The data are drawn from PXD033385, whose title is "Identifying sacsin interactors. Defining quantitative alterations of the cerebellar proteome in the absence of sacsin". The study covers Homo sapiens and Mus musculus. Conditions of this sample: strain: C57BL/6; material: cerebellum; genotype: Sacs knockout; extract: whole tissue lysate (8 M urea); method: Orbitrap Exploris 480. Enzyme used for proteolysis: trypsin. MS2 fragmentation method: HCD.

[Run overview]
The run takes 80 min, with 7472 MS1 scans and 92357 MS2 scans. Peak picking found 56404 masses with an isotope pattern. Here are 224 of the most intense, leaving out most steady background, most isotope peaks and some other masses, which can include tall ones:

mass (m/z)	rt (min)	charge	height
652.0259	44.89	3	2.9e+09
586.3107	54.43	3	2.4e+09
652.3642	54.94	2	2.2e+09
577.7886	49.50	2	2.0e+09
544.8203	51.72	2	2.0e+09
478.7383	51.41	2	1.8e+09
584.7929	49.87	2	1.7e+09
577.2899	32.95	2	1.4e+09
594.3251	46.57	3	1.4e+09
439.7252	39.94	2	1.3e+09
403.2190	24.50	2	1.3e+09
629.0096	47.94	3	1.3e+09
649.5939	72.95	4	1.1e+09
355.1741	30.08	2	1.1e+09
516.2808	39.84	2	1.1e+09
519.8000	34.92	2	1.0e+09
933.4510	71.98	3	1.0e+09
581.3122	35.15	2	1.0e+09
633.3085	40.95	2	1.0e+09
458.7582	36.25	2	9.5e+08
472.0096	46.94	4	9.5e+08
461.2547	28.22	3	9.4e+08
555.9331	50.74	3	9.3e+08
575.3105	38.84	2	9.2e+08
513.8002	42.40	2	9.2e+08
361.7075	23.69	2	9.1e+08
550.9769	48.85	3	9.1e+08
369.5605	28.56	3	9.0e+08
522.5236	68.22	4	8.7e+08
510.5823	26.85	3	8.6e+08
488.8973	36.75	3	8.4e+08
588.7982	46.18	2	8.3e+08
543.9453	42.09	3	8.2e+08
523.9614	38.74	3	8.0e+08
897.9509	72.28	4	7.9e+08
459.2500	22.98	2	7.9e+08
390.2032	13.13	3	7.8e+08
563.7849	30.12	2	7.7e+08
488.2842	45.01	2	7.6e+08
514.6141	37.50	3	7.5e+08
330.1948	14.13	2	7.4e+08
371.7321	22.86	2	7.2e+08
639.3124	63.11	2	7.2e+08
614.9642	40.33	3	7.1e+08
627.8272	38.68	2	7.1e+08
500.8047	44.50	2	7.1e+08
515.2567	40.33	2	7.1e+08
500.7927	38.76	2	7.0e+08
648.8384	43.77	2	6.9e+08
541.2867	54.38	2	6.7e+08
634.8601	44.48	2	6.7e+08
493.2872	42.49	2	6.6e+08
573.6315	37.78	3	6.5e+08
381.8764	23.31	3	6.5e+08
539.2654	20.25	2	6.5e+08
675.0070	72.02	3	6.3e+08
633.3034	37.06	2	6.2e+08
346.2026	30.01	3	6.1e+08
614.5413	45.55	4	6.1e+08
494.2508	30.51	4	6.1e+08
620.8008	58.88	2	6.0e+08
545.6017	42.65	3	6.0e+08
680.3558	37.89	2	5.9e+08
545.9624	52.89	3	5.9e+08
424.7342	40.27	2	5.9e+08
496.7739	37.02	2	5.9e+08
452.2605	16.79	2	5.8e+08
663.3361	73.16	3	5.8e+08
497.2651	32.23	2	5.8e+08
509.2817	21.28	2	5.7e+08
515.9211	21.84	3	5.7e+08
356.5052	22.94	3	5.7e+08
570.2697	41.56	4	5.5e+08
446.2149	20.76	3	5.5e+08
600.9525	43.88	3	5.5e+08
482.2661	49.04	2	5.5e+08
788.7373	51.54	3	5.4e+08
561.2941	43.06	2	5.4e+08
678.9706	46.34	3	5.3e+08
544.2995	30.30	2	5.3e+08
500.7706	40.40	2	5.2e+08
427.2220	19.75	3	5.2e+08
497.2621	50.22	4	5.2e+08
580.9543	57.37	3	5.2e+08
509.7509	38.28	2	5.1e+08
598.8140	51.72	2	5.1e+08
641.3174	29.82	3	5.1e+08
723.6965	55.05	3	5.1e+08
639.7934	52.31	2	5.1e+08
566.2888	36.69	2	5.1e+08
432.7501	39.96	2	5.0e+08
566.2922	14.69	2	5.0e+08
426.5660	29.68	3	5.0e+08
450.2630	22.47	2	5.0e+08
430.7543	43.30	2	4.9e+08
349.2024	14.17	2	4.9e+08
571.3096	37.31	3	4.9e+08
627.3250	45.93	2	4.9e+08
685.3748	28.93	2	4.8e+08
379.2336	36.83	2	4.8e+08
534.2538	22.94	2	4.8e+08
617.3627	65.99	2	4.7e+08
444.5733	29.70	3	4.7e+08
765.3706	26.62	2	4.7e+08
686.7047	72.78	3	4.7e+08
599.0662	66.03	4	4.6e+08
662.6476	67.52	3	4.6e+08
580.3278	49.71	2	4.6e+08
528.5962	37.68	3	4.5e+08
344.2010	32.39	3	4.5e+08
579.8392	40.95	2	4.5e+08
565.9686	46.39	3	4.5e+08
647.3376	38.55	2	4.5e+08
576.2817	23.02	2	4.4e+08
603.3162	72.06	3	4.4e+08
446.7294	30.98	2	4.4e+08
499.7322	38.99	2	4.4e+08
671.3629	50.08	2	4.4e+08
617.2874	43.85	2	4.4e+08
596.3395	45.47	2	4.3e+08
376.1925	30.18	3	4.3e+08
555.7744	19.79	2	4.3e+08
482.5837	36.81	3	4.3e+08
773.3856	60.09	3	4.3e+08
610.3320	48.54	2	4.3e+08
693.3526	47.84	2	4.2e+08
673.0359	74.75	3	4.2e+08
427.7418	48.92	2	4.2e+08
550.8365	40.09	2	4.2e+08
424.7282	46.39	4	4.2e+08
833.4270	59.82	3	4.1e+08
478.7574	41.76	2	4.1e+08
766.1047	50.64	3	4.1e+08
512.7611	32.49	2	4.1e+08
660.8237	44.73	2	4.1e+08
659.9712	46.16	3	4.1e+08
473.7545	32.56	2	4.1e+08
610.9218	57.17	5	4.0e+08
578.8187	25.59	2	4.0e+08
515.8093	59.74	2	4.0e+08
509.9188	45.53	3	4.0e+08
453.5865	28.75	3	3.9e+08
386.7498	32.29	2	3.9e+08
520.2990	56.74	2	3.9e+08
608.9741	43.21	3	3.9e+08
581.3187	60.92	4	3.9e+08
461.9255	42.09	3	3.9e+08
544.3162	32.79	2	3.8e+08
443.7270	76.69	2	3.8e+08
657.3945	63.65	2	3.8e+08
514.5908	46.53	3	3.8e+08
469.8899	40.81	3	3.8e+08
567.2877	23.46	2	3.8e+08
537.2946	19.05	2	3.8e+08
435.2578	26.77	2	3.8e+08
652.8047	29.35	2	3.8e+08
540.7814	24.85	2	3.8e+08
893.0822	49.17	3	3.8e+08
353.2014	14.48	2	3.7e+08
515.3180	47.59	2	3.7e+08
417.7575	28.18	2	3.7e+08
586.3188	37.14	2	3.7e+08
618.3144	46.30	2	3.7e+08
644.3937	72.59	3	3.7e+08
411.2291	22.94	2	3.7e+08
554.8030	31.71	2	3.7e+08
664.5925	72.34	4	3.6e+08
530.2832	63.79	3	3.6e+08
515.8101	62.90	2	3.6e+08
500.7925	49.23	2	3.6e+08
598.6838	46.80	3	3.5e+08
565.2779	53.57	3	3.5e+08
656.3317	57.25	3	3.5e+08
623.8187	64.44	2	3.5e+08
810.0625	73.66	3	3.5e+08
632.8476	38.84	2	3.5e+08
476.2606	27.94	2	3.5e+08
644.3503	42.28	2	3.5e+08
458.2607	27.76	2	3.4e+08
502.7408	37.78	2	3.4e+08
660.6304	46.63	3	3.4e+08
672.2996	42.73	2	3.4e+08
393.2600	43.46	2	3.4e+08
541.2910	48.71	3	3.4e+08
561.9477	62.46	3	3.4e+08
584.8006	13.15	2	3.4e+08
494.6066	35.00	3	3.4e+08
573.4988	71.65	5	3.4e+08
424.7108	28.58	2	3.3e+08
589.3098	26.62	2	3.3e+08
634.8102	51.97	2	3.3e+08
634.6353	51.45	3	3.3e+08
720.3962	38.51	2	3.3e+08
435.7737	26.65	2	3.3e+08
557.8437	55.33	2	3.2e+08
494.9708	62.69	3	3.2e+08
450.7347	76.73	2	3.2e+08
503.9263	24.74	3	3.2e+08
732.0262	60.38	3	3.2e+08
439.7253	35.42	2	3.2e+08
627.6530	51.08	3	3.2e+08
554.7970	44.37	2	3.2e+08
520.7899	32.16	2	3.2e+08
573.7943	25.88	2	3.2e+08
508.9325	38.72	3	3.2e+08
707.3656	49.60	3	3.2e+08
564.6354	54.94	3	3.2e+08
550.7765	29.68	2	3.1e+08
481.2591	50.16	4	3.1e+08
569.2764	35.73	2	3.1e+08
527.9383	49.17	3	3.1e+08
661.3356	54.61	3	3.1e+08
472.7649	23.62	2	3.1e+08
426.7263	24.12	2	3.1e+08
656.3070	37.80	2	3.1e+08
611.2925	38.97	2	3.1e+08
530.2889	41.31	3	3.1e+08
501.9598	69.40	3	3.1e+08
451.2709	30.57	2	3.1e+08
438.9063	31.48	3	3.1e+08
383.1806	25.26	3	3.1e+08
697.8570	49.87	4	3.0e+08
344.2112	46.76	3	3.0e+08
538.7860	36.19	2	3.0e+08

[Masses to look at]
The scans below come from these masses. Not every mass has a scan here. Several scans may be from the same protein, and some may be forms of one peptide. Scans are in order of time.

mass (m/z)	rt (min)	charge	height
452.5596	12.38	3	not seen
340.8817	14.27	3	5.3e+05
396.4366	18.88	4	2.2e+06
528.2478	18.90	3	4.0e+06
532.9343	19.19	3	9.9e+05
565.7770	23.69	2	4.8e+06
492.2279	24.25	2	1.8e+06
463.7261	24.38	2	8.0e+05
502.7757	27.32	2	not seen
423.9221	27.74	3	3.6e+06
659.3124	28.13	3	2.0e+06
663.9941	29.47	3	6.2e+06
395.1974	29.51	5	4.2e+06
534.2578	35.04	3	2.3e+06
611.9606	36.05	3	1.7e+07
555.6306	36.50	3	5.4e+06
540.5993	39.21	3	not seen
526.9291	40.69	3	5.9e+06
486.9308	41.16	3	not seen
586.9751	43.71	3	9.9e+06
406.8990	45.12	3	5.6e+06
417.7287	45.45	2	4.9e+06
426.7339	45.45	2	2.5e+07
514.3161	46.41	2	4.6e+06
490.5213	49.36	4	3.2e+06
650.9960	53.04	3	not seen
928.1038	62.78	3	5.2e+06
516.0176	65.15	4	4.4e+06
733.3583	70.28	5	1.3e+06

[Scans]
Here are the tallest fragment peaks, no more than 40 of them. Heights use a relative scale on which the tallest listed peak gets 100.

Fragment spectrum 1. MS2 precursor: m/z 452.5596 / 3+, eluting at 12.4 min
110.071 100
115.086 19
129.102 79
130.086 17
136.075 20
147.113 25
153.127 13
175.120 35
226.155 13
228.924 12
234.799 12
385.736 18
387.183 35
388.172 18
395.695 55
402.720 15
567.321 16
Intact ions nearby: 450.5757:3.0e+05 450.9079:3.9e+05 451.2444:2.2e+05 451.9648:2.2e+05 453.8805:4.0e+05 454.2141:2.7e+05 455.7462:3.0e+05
Ions assigned: no assignments
Proposed sequence: none found

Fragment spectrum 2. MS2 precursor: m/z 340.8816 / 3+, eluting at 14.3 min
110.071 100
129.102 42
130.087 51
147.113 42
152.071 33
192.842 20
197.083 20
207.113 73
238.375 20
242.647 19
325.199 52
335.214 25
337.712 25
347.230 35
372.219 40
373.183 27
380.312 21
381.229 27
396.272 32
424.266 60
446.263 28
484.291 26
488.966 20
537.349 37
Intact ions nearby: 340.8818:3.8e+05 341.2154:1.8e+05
Ions assigned: 110.071 = immonium H, 424.266 = b(4), 325.199 = b(3), 130.087 = y(1)-NH3, 129.102 = y(1)-H2O, 147.113 = y(1), 372.219 = b(7)-H2O(2+), 537.349 = b(5), 347.230 = y(3), 396.272 = a(4), 381.229 = b(7)(2+), 484.291 = y(4), 337.712 = b(6)(2+), 242.647 = y(4)(2+)
Proposed sequence: RPAVLHSLK
Estimated probability: 99%
From: Syntaxin-binding protein 5 (Stxbp5, Q8K400)

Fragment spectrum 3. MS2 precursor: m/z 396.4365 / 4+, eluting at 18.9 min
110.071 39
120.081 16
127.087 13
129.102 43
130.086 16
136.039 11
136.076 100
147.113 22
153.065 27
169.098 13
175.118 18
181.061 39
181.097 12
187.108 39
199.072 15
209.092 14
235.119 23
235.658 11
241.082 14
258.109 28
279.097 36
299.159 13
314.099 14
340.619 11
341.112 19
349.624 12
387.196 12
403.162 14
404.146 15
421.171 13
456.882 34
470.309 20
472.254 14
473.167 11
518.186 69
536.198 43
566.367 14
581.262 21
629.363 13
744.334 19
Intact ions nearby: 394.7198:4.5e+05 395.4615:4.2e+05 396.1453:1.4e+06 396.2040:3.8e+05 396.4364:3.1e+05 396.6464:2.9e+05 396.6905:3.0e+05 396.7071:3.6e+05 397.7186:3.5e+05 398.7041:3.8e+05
Ions assigned: 136.076 = immonium Y, 110.071 = immonium H, 187.108 = a(2), 456.882 = y(10)(3+), 581.262 = y(4), 744.334 = y(5), 175.118 = y(1), 472.254 = b(4), 387.196 = int TRE
Proposed sequence: DVTRETHYENYR
Estimated probability: 90%
From: Septin-4 (Septin4, P28661)

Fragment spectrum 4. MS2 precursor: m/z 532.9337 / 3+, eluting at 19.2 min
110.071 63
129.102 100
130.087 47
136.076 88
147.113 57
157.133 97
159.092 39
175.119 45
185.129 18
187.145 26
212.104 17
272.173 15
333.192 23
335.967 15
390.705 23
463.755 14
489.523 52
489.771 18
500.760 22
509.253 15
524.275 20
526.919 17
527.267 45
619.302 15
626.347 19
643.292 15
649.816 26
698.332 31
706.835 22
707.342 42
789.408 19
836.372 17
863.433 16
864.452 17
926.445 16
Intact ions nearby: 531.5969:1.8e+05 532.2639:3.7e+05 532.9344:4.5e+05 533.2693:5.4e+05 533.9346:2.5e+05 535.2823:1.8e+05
Ions assigned: 129.102 = y(1)-H2O, 157.133 = a(2), 136.076 = immonium Y, 110.071 = immonium H, 147.113 = y(1), 130.087 = y(1)-NH3, 527.267 = y(4), 159.092 = immonium W, 698.332 = y(11)-NH3(2+), 649.816 = y(10)(2+), 333.192 = y(2), 706.835 = y(11)(2+), 626.347 = y(5), 789.408 = y(6), 185.129 = b(2), 509.253 = y(12)(3+)
Proposed sequence: ALNKEDHYVGHWK
Estimated probability: 99%
From: Alsin (Als2, Q920R0)

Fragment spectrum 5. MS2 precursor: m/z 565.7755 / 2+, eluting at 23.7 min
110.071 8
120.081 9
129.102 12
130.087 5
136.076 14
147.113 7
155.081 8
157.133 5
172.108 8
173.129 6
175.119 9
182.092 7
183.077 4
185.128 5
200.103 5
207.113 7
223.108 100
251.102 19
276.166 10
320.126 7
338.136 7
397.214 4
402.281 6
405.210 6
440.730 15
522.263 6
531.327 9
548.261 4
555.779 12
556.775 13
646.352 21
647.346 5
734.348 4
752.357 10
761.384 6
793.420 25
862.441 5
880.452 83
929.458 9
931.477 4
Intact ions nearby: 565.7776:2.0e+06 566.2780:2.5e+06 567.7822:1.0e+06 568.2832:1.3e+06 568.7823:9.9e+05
Ions assigned: 223.108 = a(2), 880.452 = y(7), 793.420 = y(6), 646.352 = y(5), 251.102 = b(2), 440.730 = y(7)(2+), 136.076 = immonium Y, 556.775 = prec-H2O(2+), 129.102 = y(1)-H2O, 531.327 = y(4), 120.081 = immonium F, 147.113 = y(1), 338.136 = b(3), 320.126 = b(3)-H2O, 402.281 = y(3), 522.263 = y(8)(2+), 130.087 = y(1)-NH3, 862.441 = y(7)-H2O, 397.214 = y(6)(2+)
Proposed sequence: SYSFDEVRK
Estimated probability: 99%
From: Nicotinamide phosphoribosyltransferase (Nampt, Q99KQ4)

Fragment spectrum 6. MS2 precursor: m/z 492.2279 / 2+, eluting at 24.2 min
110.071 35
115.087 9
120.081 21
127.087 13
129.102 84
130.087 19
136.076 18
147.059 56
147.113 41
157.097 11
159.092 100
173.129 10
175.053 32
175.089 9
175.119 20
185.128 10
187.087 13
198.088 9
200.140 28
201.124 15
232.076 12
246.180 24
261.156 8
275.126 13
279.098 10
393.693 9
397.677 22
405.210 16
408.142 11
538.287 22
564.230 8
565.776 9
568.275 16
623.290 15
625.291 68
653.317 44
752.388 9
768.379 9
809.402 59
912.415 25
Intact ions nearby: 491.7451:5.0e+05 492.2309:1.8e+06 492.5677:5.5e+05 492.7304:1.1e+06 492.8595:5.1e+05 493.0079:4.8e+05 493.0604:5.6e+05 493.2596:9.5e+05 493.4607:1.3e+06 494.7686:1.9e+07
Ions assigned: 129.102 = y(1)-H2O, 809.402 = y(7), 147.059 = a(2), 653.317 = y(5), 147.113 = y(1), 175.053 = b(2), 912.415 = y(8), 246.180 = y(2), 538.287 = y(4), 130.087 = y(1)-NH3, 136.076 = immonium Y, 405.210 = y(7)(2+), 232.076 = b(3), 408.142 = int DYE, 752.388 = y(6)
Proposed sequence: ACGVDYEVK
Estimated probability: 99%
From: Beta-arrestin-1 (Arrb1, Q8BWG8)

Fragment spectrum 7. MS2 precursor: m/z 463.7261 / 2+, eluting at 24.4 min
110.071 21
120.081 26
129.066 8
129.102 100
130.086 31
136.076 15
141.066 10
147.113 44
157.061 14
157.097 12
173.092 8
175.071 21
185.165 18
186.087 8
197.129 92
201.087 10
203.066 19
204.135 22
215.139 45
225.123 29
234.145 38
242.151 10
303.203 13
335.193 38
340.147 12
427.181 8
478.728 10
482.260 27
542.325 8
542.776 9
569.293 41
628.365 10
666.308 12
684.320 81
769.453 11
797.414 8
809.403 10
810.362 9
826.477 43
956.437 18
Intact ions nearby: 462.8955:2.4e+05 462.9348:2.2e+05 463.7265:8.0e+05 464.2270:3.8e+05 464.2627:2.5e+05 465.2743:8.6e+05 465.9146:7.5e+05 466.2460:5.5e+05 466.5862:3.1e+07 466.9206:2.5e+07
Ions assigned: 129.102 = y(1)-H2O, 684.320 = y(6), 215.139 = a(2), 147.113 = y(1), 569.293 = y(5), 234.145 = y(2), 335.193 = y(3), 130.086 = y(1)-NH3, 225.123 = b(2)-H2O, 482.260 = y(4), 120.081 = immonium F, 175.071 = int DS-CO, 203.066 = int DS, 666.308 = y(6)-H2O, 340.147 = b(3)-H2O, 427.181 = b(4)-H2O
Proposed sequence: ELDSFTSK
Estimated probability: 99%
From: Nesprin-1 (Syne1, Q6ZWR6)

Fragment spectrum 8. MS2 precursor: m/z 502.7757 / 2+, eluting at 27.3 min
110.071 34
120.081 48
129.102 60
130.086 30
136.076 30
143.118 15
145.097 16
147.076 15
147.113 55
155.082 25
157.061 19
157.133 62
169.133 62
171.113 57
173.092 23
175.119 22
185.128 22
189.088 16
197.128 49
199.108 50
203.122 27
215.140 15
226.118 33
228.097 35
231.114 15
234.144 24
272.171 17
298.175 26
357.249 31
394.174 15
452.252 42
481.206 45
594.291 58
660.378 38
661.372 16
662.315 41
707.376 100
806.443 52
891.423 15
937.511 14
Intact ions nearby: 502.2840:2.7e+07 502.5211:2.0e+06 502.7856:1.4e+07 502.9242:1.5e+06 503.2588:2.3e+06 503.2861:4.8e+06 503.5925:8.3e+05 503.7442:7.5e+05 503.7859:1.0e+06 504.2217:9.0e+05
Ions assigned: 707.376 = y(6), 169.133 = int PV-CO, 129.102 = y(1)-H2O, 594.291 = y(5), 171.113 = a(2), 147.113 = y(1), 806.443 = y(7), 199.108 = b(2), 197.128 = int PV, 481.206 = y(4), 452.252 = y(8)(2+), 130.086 = y(1)-NH3, 298.175 = b(3), 234.144 = y(2), 394.174 = y(3)
Proposed sequence: TPVLLSC[Carbamidomethyl]SK
Estimated probability: 99%
From: Alsin (Als2, Q920R0)

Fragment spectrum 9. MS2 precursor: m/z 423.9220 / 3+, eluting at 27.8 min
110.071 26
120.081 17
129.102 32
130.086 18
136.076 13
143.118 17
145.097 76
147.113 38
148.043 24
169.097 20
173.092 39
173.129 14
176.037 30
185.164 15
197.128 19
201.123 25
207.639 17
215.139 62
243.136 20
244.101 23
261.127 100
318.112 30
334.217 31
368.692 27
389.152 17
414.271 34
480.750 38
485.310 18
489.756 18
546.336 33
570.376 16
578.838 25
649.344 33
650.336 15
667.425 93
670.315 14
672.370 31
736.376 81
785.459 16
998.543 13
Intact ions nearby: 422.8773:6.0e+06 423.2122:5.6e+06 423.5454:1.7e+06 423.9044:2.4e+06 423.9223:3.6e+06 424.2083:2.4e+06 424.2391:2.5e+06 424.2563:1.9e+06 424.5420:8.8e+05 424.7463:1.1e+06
Ions assigned: 147.113 = y(1), 414.271 = y(4), 129.102 = y(1)-H2O, 672.370 = b(6), 578.838 = y(11)(2+), 201.123 = b(2), 130.086 = y(1)-NH3, 485.310 = y(5), 207.639 = y(4)(2+), 785.459 = b(7), 173.129 = a(2)
Proposed sequence: LSRVESLAPAVK
Estimated probability: 99%
From: Nesprin-1 (Syne1, Q6ZWR6)

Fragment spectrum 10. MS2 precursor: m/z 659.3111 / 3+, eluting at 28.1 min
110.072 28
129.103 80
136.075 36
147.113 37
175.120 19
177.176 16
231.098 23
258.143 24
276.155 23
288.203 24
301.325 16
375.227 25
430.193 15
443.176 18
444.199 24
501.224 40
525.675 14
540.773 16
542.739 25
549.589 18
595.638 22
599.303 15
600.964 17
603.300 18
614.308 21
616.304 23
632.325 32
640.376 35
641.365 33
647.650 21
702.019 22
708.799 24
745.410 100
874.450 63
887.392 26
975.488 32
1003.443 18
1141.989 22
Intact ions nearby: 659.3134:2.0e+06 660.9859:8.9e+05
Ions assigned: 745.410 = y(6), 129.103 = y(1)-H2O, 874.450 = y(7), 501.224 = b(8)(2+), 147.113 = y(1), 136.075 = immonium Y, 632.325 = y(5), 110.072 = immonium H, 887.392 = b(7), 542.739 = b(9)-H2O(2+), 375.227 = y(3), 258.143 = y(2)-H2O, 444.199 = b(7)(2+), 276.155 = y(2), 231.098 = int TE
Proposed sequence: VKDHEDYNTELQEVEK
Estimated probability: 99%
From: Nesprin-1 (Syne1, Q6ZWR6)

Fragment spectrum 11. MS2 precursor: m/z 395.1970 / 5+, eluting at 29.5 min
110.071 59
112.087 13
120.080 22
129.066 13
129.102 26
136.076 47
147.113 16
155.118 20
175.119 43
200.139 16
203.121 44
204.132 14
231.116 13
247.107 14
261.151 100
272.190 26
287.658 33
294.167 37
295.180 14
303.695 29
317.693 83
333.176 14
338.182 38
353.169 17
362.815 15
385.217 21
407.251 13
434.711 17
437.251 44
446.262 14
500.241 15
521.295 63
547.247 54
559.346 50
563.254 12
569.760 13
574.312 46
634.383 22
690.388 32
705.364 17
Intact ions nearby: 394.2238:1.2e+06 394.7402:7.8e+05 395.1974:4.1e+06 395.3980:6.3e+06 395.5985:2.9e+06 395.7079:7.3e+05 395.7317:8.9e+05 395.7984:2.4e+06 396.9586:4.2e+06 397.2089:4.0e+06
Ions assigned: 261.151 = b(4)(2+), 317.693 = b(5)(2+), 521.295 = b(4), 110.071 = immonium H, 136.076 = immonium Y, 574.312 = y(4), 437.251 = y(3), 175.119 = y(1), 338.182 = y(2), 294.167 = b(2), 287.658 = y(4)(2+), 634.383 = b(5), 434.711 = y(6)(2+), 204.132 = b(3)(2+), 112.087 = immonium R-NH3, 569.760 = y(9)(2+), 407.251 = b(3)
Proposed sequence: RHLNLAENS[Dehydrated]SYMHVYR
Estimated probability: 40%
Other candidates: RHLNLAENSS[Dehydrated]YMHVYR, 40%
From: Protein kinase C and casein kinase substrate in neurons protein 1 (Pacsin1, Q61644)

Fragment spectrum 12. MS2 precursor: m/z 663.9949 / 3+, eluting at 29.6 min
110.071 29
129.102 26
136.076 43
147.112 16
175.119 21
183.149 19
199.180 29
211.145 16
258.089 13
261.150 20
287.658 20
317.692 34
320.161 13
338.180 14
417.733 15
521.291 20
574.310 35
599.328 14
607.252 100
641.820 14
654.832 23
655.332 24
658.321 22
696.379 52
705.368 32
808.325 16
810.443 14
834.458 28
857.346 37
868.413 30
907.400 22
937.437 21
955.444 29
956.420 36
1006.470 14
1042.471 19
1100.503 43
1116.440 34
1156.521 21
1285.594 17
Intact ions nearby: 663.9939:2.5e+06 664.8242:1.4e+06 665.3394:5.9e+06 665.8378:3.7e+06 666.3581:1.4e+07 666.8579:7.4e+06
Ions assigned: 136.076 = immonium Y, 574.310 = y(4), 317.692 = b(5)(2+), 868.413 = y(6), 110.071 = immonium H, 955.444 = y(7), 834.458 = b(7), 658.321 = prec-NH3(3+), 1156.521 = y(9), 937.437 = y(7)-H2O, 175.119 = y(1), 287.658 = y(4)(2+), 261.150 = b(4)(2+), 521.291 = b(4), 1042.471 = y(8), 417.733 = b(7)(2+), 338.180 = y(2)
Proposed sequence: RHLNLAENSSYMHVYR
Estimated probability: 99%
From: Protein kinase C and casein kinase substrate in neurons protein 1 (Pacsin1, Q61644)

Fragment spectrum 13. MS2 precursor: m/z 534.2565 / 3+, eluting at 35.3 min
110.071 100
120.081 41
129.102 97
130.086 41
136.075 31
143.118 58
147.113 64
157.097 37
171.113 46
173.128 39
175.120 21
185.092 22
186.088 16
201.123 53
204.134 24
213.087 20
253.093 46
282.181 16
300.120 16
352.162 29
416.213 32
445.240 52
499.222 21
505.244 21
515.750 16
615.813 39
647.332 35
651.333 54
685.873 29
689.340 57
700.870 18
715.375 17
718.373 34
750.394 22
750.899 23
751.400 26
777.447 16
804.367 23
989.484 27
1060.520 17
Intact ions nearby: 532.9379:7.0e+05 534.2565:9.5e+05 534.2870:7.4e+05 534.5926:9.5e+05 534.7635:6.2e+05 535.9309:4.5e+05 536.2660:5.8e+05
Ions assigned: 110.071 = immonium H, 129.102 = y(1)-H2O, 147.113 = y(1), 651.333 = y(12)(2+), 445.240 = y(4), 120.081 = immonium F, 130.086 = y(1)-NH3, 615.813 = y(11)(2+), 157.097 = a(2), 750.394 = y(7)-H2O, 185.092 = b(2), 505.244 = y(14)(3+), 300.120 = b(3), 515.750 = y(9)(2+)
Proposed sequence: SPDASIFDSHVPSNK
Estimated probability: 90%
From: Zinc finger CCCH domain-containing protein 14 (Zc3h14, Q8BJ05)

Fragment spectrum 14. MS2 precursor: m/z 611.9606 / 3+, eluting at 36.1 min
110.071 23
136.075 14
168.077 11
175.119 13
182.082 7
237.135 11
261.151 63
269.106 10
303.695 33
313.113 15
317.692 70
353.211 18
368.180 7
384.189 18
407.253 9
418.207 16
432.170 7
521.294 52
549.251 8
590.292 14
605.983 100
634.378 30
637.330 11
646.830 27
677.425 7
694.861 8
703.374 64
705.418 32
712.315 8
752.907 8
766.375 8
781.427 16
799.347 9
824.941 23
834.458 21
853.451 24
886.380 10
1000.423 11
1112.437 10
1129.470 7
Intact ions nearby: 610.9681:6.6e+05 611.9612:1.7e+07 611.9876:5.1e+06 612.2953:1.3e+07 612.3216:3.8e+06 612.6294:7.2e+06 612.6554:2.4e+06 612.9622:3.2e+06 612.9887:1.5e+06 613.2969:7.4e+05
Compared with scan 12, the neutral mass is about 156.10 Da lighter. The peaks in common include that scan's b(4), b(4)(2+), b(5)(2+) and b(7). Shifted by that mass: that scan's y(2) to 182.082 (y(1) here), y(4) to 418.207 (y(3) here), y(6) to 712.315 (y(5) here), y(7) to 799.347 (y(6) here), y(8) to 886.380 (y(7) here).
Ions assigned: 317.692 = b(5)(2+), 261.151 = b(4)(2+), 521.294 = b(4), 705.418 = b(6), 634.378 = b(5), 110.071 = immonium H, 834.458 = b(7), 353.211 = b(6)(2+), 418.207 = y(3), 136.075 = immonium Y, 237.135 = int HV, 1000.423 = y(8), 886.380 = y(7), 269.106 = int MH, 1112.437 = y(9)-NH3, 799.347 = y(6), 407.253 = b(3), 549.251 = y(4), 712.315 = y(5), 1129.470 = y(9), 432.170 = int YMH, 182.082 = y(1), 677.425 = a(6)
Proposed sequence: RHLNLAENSSYMHVY
Estimated probability: 99%
From: Protein kinase C and casein kinase substrate in neurons protein 1 (Pacsin1, Q61644)

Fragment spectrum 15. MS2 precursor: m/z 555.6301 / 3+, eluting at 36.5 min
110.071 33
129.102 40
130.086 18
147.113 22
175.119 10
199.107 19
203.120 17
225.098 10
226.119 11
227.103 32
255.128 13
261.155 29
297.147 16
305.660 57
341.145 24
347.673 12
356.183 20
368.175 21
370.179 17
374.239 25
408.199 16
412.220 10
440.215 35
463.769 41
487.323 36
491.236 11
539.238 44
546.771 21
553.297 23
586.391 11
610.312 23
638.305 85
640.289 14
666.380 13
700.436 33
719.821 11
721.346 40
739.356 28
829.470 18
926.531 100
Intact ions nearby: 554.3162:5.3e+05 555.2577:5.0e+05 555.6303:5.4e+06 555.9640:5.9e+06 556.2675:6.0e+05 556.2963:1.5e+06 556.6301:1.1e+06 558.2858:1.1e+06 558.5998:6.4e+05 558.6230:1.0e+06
Ions assigned: 926.531 = y(8), 638.305 = b(6), 539.238 = b(5), 463.769 = y(8)(2+), 721.346 = b(7)-H2O, 129.102 = y(1)-H2O, 487.323 = y(4), 440.215 = int PENV, 110.071 = immonium H, 700.436 = y(6), 227.103 = int PE, 261.155 = y(2), 739.356 = b(7), 374.239 = y(3), 341.145 = int PEN, 553.297 = int PENVI, 610.312 = a(6), 147.113 = y(1), 368.175 = b(3), 199.107 = int TP, 829.470 = y(7), 130.086 = y(1)-NH3, 203.120 = a(2), 370.179 = b(7)(2+), 408.199 = int VHGN, 666.380 = int PENVIL, 586.391 = y(5), 412.220 = int NVTP
Proposed sequence: MVHGNVTPENVILNK
Estimated probability: 99%
From: SCY1-like protein 2 (Scyl2, Q8CFE4)

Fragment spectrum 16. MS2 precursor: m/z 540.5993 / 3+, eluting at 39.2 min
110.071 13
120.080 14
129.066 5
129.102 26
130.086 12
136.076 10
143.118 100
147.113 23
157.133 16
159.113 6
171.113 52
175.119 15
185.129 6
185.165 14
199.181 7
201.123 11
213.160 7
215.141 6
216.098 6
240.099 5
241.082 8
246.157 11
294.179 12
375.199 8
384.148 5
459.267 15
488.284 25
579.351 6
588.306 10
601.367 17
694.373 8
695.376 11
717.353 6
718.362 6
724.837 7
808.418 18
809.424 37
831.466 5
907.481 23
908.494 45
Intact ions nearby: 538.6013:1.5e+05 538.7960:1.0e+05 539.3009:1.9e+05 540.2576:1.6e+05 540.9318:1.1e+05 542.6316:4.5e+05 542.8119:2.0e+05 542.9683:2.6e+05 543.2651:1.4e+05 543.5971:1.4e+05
Ions assigned: 488.284 = y(4), 601.367 = y(5), 175.119 = y(1), 246.157 = y(2), 375.199 = y(3)
Proposed sequence: ESSNLTGDSQILEAR
Estimated probability: 90%
From: Nesprin-1 (Syne1, Q6ZWR6)

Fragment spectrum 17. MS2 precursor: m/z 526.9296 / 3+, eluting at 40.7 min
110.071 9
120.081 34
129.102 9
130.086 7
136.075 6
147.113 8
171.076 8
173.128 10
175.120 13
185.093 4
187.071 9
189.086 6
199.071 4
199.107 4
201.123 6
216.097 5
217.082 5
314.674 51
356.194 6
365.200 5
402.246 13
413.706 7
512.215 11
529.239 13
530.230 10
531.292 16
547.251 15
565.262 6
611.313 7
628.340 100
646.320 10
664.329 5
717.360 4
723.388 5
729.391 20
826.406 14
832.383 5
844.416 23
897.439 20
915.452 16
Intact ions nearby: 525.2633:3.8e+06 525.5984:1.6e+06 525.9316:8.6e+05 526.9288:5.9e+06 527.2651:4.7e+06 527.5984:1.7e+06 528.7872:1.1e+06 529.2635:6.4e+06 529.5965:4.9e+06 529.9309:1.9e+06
Ions assigned: 628.340 = y(5), 314.674 = y(5)(2+), 120.081 = immonium F, 844.416 = y(7), 729.391 = y(6), 897.439 = y(8)-H2O, 531.292 = y(4), 915.452 = y(8), 547.251 = b(5)-H2O, 826.406 = y(7)-H2O, 402.246 = y(3), 175.120 = y(1), 646.320 = b(6)-H2O, 173.128 = int TV-CO, 187.071 = int AD, 611.313 = y(5)-NH3, 413.706 = y(7)-H2O(2+), 565.262 = b(5), 201.123 = int TV, 189.086 = int DT-CO, 356.194 = y(6)-H2O(2+), 832.383 = b(8)-H2O, 664.329 = b(6), 216.097 = b(2), 365.200 = y(6)(2+), 217.082 = int DT, 199.071 = b(2)-NH3, 199.107 = int TP, 717.360 = b(7)-H2O
Proposed sequence: QSFTTVADTPENLR
Estimated probability: 99%
From: LIM zinc-binding domain-containing Nebulette (Nebl, Q9DC07)

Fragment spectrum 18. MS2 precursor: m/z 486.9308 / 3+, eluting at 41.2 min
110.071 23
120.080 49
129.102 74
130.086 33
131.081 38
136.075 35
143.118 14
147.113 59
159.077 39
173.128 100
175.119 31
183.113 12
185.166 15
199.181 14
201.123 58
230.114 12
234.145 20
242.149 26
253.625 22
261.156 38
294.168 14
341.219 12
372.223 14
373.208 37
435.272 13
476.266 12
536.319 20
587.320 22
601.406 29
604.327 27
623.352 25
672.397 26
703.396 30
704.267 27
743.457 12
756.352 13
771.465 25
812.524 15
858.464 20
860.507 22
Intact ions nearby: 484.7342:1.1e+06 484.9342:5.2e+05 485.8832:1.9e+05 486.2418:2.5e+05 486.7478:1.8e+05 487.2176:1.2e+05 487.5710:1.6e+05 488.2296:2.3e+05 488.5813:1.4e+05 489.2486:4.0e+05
Ions assigned: 129.102 = y(1)-H2O, 147.113 = y(1), 130.086 = y(1)-NH3, 703.396 = y(6), 604.327 = y(5), 242.149 = b(2), 234.145 = y(2), 476.266 = y(4), 341.219 = b(3)
Proposed sequence: LQVEQSAVQELSK
Estimated probability: 99%
From: Nesprin-1 (Syne1, Q6ZWR6)

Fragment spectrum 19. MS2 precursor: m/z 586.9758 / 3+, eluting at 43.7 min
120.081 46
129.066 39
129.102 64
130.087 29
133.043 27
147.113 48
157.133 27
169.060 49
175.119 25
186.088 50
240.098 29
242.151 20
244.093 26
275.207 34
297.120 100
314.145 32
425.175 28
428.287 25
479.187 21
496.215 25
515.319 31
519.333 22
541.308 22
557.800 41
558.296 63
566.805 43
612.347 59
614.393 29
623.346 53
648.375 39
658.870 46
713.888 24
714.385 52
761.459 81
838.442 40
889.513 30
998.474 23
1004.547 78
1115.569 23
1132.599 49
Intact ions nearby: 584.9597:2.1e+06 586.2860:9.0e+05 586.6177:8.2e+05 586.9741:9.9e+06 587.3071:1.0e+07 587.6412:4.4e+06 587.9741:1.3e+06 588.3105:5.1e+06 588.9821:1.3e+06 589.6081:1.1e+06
Ions assigned: 297.120 = b(3)-H2O, 761.459 = y(6), 1004.547 = y(8), 129.102 = y(1)-H2O, 558.296 = y(9)-NH3(2+), 623.346 = y(10)(2+), 714.385 = y(12)-NH3(2+), 186.088 = int GQ, 169.060 = b(2)-H2O, 1132.599 = y(9), 147.113 = y(1), 658.870 = y(11)(2+), 566.805 = y(9)(2+), 557.800 = y(9)-H2O(2+), 648.375 = y(5), 275.207 = y(2), 314.145 = int GQQ, 889.513 = y(7), 130.087 = y(1)-NH3, 425.175 = b(4)-H2O, 244.093 = int QD, 496.215 = b(5)-H2O, 713.888 = y(12)-H2O(2+), 1115.569 = y(9)-NH3, 519.333 = y(4), 242.151 = int IQ
Proposed sequence: EGQQAIQDQLEMLKK
Estimated probability: 90%
From: Nesprin-1 (Syne1, Q6ZWR6)

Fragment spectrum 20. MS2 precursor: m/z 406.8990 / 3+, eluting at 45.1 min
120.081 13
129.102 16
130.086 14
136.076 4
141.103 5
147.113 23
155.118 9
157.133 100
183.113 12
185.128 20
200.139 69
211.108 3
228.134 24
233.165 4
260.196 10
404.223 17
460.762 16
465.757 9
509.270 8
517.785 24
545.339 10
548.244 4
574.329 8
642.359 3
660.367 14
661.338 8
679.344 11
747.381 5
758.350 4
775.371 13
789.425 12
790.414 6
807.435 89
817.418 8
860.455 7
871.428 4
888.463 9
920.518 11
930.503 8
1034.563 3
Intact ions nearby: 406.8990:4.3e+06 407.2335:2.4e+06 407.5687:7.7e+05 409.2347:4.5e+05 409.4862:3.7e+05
Ions assigned: 157.133 = a(2), 807.435 = y(6), 200.139 = int LN-CO, 228.134 = int LN, 517.785 = y(8)(2+), 147.113 = y(1), 185.128 = b(2), 404.223 = y(6)(2+), 460.762 = y(7)(2+), 129.102 = y(1)-H2O, 660.367 = y(5), 130.086 = y(1)-NH3, 120.081 = immonium F, 789.425 = y(6)-H2O, 920.518 = y(7), 545.339 = y(4), 260.196 = y(2), 509.270 = y(8)-NH3(2+), 574.329 = y(9)(2+), 790.414 = y(6)-NH3, 548.244 = int FDRE, 642.359 = y(5)-H2O, 1034.563 = y(8)
Proposed sequence: ALNIFDRELK
Estimated probability: 99%
From: Arginine-hydroxylase NDUFAF5, mitochondrial (Ndufaf5, A2APY7)

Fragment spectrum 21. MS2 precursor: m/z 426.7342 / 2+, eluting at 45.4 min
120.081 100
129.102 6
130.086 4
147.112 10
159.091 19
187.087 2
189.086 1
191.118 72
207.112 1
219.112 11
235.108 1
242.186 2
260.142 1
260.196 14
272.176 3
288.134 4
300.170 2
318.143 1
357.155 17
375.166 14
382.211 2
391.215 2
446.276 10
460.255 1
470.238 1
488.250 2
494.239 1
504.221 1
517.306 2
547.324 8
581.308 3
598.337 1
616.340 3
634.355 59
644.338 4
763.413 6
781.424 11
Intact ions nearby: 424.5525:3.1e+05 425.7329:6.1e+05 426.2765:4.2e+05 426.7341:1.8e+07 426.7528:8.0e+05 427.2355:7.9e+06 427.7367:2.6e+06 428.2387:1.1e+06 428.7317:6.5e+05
Ions assigned: 120.081 = immonium F, 191.118 = a(2), 634.355 = y(5), 159.091 = immonium W, 357.155 = int STW-H2O, 375.166 = int STW, 260.196 = y(2), 219.112 = b(2), 781.424 = y(6), 147.112 = y(1), 446.276 = y(3), 547.324 = y(4), 129.102 = y(1)-H2O, 763.413 = y(6)-H2O, 288.134 = b(3)-H2O, 130.086 = y(1)-NH3, 272.176 = int WL-CO, 616.340 = y(5)-H2O, 488.250 = int STWL, 242.186 = y(2)-H2O, 382.211 = y(6)-H2O(2+), 300.170 = int WL, 391.215 = y(6)(2+), 207.112 = int FS-CO, 235.108 = int FS, 189.086 = int ST
Proposed sequence: AFSTWLK
Estimated probability: 99%
From: Moesin (Msn, P26041)

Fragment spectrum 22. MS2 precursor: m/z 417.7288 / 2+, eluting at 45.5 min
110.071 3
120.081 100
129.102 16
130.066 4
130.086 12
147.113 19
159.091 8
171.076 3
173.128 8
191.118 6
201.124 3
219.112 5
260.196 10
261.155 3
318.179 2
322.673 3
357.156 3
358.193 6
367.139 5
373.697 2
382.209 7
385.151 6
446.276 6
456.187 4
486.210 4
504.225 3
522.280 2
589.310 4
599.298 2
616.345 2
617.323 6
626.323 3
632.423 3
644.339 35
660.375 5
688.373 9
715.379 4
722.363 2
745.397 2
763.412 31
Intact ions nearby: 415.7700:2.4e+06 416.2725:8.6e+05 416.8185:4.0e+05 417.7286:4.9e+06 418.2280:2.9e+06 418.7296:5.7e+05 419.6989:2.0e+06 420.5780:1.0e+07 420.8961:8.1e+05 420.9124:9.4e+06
Relative to scan 21, the neutral mass is about 18.01 Da lighter. Recurring here: that scan's b(2), y(1), y(2) and y(3). Shifted by that mass, divided by the ion's charge: that scan's y(5) to 616.345, y(6) to 763.412, y(6)(2+) to 382.209.
Ions assigned: 120.081 = immonium F, 763.412 = y(6), 147.113 = y(1), 129.102 = y(1)-H2O, 130.086 = y(1)-NH3, 260.196 = y(2), 159.091 = immonium W, 382.209 = y(6)(2+), 446.276 = y(3), 191.118 = a(2), 219.112 = b(2), 171.076 = int ST[Dehydrated], 357.156 = int ST[Dehydrated]W, 504.225 = int FST[Dehydrated]W, 745.397 = y(6)-H2O, 616.345 = y(5), 373.697 = y(6)-NH3(2+)
Proposed sequence: AFST[Dehydrated]WLK
Estimated probability: 65%
Other candidates: AFS[Dehydrated]TWLK, 25%
From: Moesin (Msn, P26041)

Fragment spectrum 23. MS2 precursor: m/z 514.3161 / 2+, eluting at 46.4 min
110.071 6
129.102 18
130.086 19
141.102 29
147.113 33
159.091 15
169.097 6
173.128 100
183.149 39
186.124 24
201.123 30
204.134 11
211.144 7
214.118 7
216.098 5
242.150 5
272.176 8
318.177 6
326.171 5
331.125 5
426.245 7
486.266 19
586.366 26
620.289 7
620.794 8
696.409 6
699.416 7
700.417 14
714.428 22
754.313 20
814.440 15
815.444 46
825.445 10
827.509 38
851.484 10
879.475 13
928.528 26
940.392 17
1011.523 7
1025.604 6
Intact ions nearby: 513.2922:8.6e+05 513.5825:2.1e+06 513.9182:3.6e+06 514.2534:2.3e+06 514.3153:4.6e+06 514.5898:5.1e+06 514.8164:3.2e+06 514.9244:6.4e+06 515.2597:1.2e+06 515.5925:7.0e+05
Ions assigned: 173.128 = a(2), 827.509 = y(8), 201.123 = b(2), 586.366 = y(6), 714.428 = y(7), 242.150 = int ALG
Proposed sequence: TVLQAALGVR
Estimated probability: 90%
From: Alsin (Als2, Q920R0)

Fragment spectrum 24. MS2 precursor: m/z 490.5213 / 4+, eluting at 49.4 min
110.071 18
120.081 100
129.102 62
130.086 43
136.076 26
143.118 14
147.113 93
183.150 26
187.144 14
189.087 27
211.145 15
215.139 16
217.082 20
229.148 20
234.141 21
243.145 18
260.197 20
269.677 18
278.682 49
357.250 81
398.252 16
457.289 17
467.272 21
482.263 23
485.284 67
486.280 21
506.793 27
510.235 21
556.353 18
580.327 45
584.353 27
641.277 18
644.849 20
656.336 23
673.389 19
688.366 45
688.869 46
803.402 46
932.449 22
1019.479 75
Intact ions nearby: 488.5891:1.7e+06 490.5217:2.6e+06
Ions assigned: 120.081 = immonium F, 147.113 = y(1), 357.250 = y(3), 485.284 = b(4), 129.102 = y(1)-H2O, 688.869 = y(12)(2+) 13C, 580.327 = y(10)(2+), 688.366 = y(12)(2+), 130.086 = y(1)-NH3, 506.793 = y(9)(2+), 189.087 = int SE-CO, 584.353 = b(5), 183.150 = int PI-CO, 234.141 = b(4)-H2O(2+), 467.272 = b(4)-H2O, 260.197 = y(2), 217.082 = int SE, 644.849 = y(11)(2+), 556.353 = a(5), 243.145 = b(4)(2+), 457.289 = a(4), 398.252 = b(3), 211.145 = int PI
Proposed sequence: IRQSVSEFAERLADPIK
Estimated probability: 99%
From: Nesprin-1 (Syne1, Q6ZWR6)

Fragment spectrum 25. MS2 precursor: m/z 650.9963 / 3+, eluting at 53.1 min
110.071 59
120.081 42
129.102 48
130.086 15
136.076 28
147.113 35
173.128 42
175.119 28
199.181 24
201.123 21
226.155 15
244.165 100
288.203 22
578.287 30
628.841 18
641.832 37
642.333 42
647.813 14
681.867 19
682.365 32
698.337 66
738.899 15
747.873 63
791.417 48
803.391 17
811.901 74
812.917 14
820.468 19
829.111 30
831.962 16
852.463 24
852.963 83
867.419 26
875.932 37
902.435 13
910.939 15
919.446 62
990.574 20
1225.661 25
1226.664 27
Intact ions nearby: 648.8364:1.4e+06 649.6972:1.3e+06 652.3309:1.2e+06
Ions assigned: 811.901 = y(13)(2+), 698.337 = y(11)(2+), 747.873 = y(12)(2+), 919.446 = y(15)(2+), 173.128 = a(2), 120.081 = immonium F, 875.932 = y(14)(2+), 175.119 = y(1), 867.419 = y(14)-NH3(2+), 288.203 = y(2), 201.123 = b(2), 803.391 = y(13)-NH3(2+), 910.939 = y(15)-NH3(2+), 647.813 = y(10)(2+)
Proposed sequence: LSQQVTQFGREMEELR
Estimated probability: 99%
From: Nesprin-1 (Syne1, Q6ZWR6)

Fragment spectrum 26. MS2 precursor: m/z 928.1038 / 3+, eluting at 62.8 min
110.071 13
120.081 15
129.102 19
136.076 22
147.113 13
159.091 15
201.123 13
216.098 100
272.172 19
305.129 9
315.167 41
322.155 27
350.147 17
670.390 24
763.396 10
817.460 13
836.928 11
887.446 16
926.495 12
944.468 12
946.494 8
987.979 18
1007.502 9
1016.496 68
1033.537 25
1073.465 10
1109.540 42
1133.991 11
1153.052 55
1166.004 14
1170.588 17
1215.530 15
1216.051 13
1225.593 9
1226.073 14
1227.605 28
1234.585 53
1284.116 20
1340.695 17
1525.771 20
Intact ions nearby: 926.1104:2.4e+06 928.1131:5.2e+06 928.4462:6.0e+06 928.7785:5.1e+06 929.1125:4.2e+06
Ions assigned: 216.098 = b(2), 1016.496 = y(19)(2+), 1153.052 = y(21)(2+), 1234.585 = y(22)(2+), 1109.540 = y(20)(2+), 315.167 = b(3), 1227.605 = y(11), 1033.537 = y(9), 670.390 = y(6), 136.076 = immonium Y, 1525.771 = y(14), 1284.116 = y(23)(2+), 272.172 = y(2), 987.979 = y(18)(2+), 1170.588 = y(10), 1340.695 = y(12), 887.446 = y(16)(2+), 159.091 = immonium W, 120.081 = immonium F, 1226.073 = y(22)-NH3(2+), 201.123 = int TV, 110.071 = immonium H, 817.460 = y(7), 944.468 = y(17)(2+), 836.928 = y(15)(2+), 763.396 = y(14)(2+), 1225.593 = y(22)-H2O(2+), 1007.502 = y(19)-H2O(2+), 946.494 = y(8)
Proposed sequence: SQVYSWGSNTFGQLGHSEFPTTVPR
Estimated probability: 90%
From: Alsin (Als2, Q920R0)

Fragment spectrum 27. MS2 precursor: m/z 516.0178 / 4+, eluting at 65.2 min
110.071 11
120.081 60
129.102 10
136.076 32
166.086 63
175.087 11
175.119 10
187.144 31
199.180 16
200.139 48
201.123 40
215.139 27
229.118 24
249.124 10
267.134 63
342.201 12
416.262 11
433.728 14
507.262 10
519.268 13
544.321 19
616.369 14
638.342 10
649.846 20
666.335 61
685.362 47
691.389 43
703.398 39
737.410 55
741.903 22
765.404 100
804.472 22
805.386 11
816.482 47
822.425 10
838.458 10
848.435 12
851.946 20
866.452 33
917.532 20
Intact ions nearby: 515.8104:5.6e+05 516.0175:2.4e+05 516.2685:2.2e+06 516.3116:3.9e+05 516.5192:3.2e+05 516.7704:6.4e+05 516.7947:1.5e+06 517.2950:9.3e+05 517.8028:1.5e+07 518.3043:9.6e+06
Ions assigned: 200.139 = a(2), 685.362 = y(12)(2+), 136.076 = immonium Y, 741.903 = y(13)(2+), 851.946 = y(15)(2+), 649.846 = y(11)(2+), 110.071 = immonium H, 175.119 = y(1)
Proposed sequence: NIMGYIASLHELASTERR
Estimated probability: 90%
From: Alsin (Als2, Q920R0)

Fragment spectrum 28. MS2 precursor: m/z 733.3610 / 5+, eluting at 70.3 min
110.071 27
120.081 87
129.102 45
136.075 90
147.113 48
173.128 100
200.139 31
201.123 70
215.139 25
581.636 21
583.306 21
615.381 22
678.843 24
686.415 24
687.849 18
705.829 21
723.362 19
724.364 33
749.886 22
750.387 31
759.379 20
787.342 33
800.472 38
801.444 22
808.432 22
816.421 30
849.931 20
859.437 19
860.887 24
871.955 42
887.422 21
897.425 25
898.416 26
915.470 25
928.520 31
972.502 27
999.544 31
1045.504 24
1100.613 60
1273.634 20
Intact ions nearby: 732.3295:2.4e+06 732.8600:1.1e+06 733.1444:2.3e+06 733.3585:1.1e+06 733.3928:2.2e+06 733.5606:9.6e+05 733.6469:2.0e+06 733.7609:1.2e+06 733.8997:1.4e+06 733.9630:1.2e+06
Ions assigned: 136.075 = immonium Y, 120.081 = immonium F, 147.113 = y(1), 129.102 = y(1)-H2O, 871.955 = y(15)(2+), 787.342 = b(12)(2+), 750.387 = y(13)(2+) 13C, 200.139 = a(2), 110.071 = immonium H, 915.470 = y(16)(2+), 860.887 = b(13)(2+), 749.886 = y(13)(2+), 581.636 = y(15)(3+), 705.829 = b(11)(2+), 723.362 = b(6)-H2O
Proposed sequence: NIQDNRVHC[Carbamidomethyl]C[Carbamidomethyl]LYFISPFGHGLRPLDVEFMK
Estimated probability: 60%
From: Septin-4 (Septin4, P28661), if the peptide is right
Probable co-eluting peptide: SLEDALNRTSSVTLQTITAQNAAVQAVK, charge 4, m/z 733.15; its peaks: 201.123 = b(2), 615.381 = y(6), 686.415 = y(7), 928.520 = y(9), 1273.634 = b(12)

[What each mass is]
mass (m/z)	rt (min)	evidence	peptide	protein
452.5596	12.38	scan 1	unlabelled	-
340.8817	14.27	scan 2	RPAVLHSLK	Stxbp5
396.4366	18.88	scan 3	DVTRETHYENYR	Septin4
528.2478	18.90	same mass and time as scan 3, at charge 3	DVTRETHYENYR	Septin4
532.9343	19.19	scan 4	ALNKEDHYVGHWK	Als2
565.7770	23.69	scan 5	SYSFDEVRK	Nampt
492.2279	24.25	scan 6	ACGVDYEVK	Arrb1
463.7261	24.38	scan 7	ELDSFTSK	Syne1
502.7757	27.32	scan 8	TPVLLSC[Carbamidomethyl]SK	Als2
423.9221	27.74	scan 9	LSRVESLAPAVK	Syne1
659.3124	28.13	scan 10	VKDHEDYNTELQEVEK	Syne1
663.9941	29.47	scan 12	RHLNLAENSSYMHVYR	Pacsin1
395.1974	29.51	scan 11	RHLNLAENS[Dehydrated]SYMHVYR (site uncertain)	Pacsin1
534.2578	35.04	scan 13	SPDASIFDSHVPSNK	Zc3h14
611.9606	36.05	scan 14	RHLNLAENSSYMHVY	Pacsin1
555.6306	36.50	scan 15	MVHGNVTPENVILNK	Scyl2
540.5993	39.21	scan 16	ESSNLTGDSQILEAR	Syne1
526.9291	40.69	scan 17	QSFTTVADTPENLR	Nebl
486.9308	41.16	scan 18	LQVEQSAVQELSK	Syne1
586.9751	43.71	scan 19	EGQQAIQDQLEMLKK	Syne1
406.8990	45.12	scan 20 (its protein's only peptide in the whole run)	ALNIFDRELK	Ndufaf5 (rests on one peptide)
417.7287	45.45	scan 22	AFST[Dehydrated]WLK (site uncertain)	Msn
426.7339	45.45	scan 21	AFSTWLK	Msn
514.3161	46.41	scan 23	TVLQAALGVR	Als2
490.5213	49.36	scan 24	IRQSVSEFAERLADPIK	Syne1
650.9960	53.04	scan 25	LSQQVTQFGREMEELR	Syne1
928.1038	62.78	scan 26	SQVYSWGSNTFGQLGHSEFPTTVPR	Als2
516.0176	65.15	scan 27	NIMGYIASLHELASTERR	Als2
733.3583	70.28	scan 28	NIQDNRVHC[Carbamidomethyl]C[Carbamidomethyl]LYFISPFGHGLRPLDVEFMK (uncertain)	Septin4, if the peptide is right

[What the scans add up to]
- Scans 4, 8, 23, 26 and 27: 5 peptides of Alsin (Als2, Q920R0). These scans cover residues 42-51, 572-596, 652-660, 681-698 and 1087-1099 of its 1651 residues.
- Scans 7, 9, 10, 16, 18, 19, 24 and 25: 8 peptides of Nesprin-1 (Syne1, Q6ZWR6). These scans cover residues 1562-1578, 2139-2146, 2429-2443, 2696-2710, 2895-2906, 3919-3934, 5600-5615 and 6553-6565 of its 8799 residues.
- Scans 11, 12 and 14: 2 peptides of Protein kinase C and casein kinase substrate in neurons protein 1 (Pacsin1, Q61644). These scans cover residues 251-266 of its 441 residues.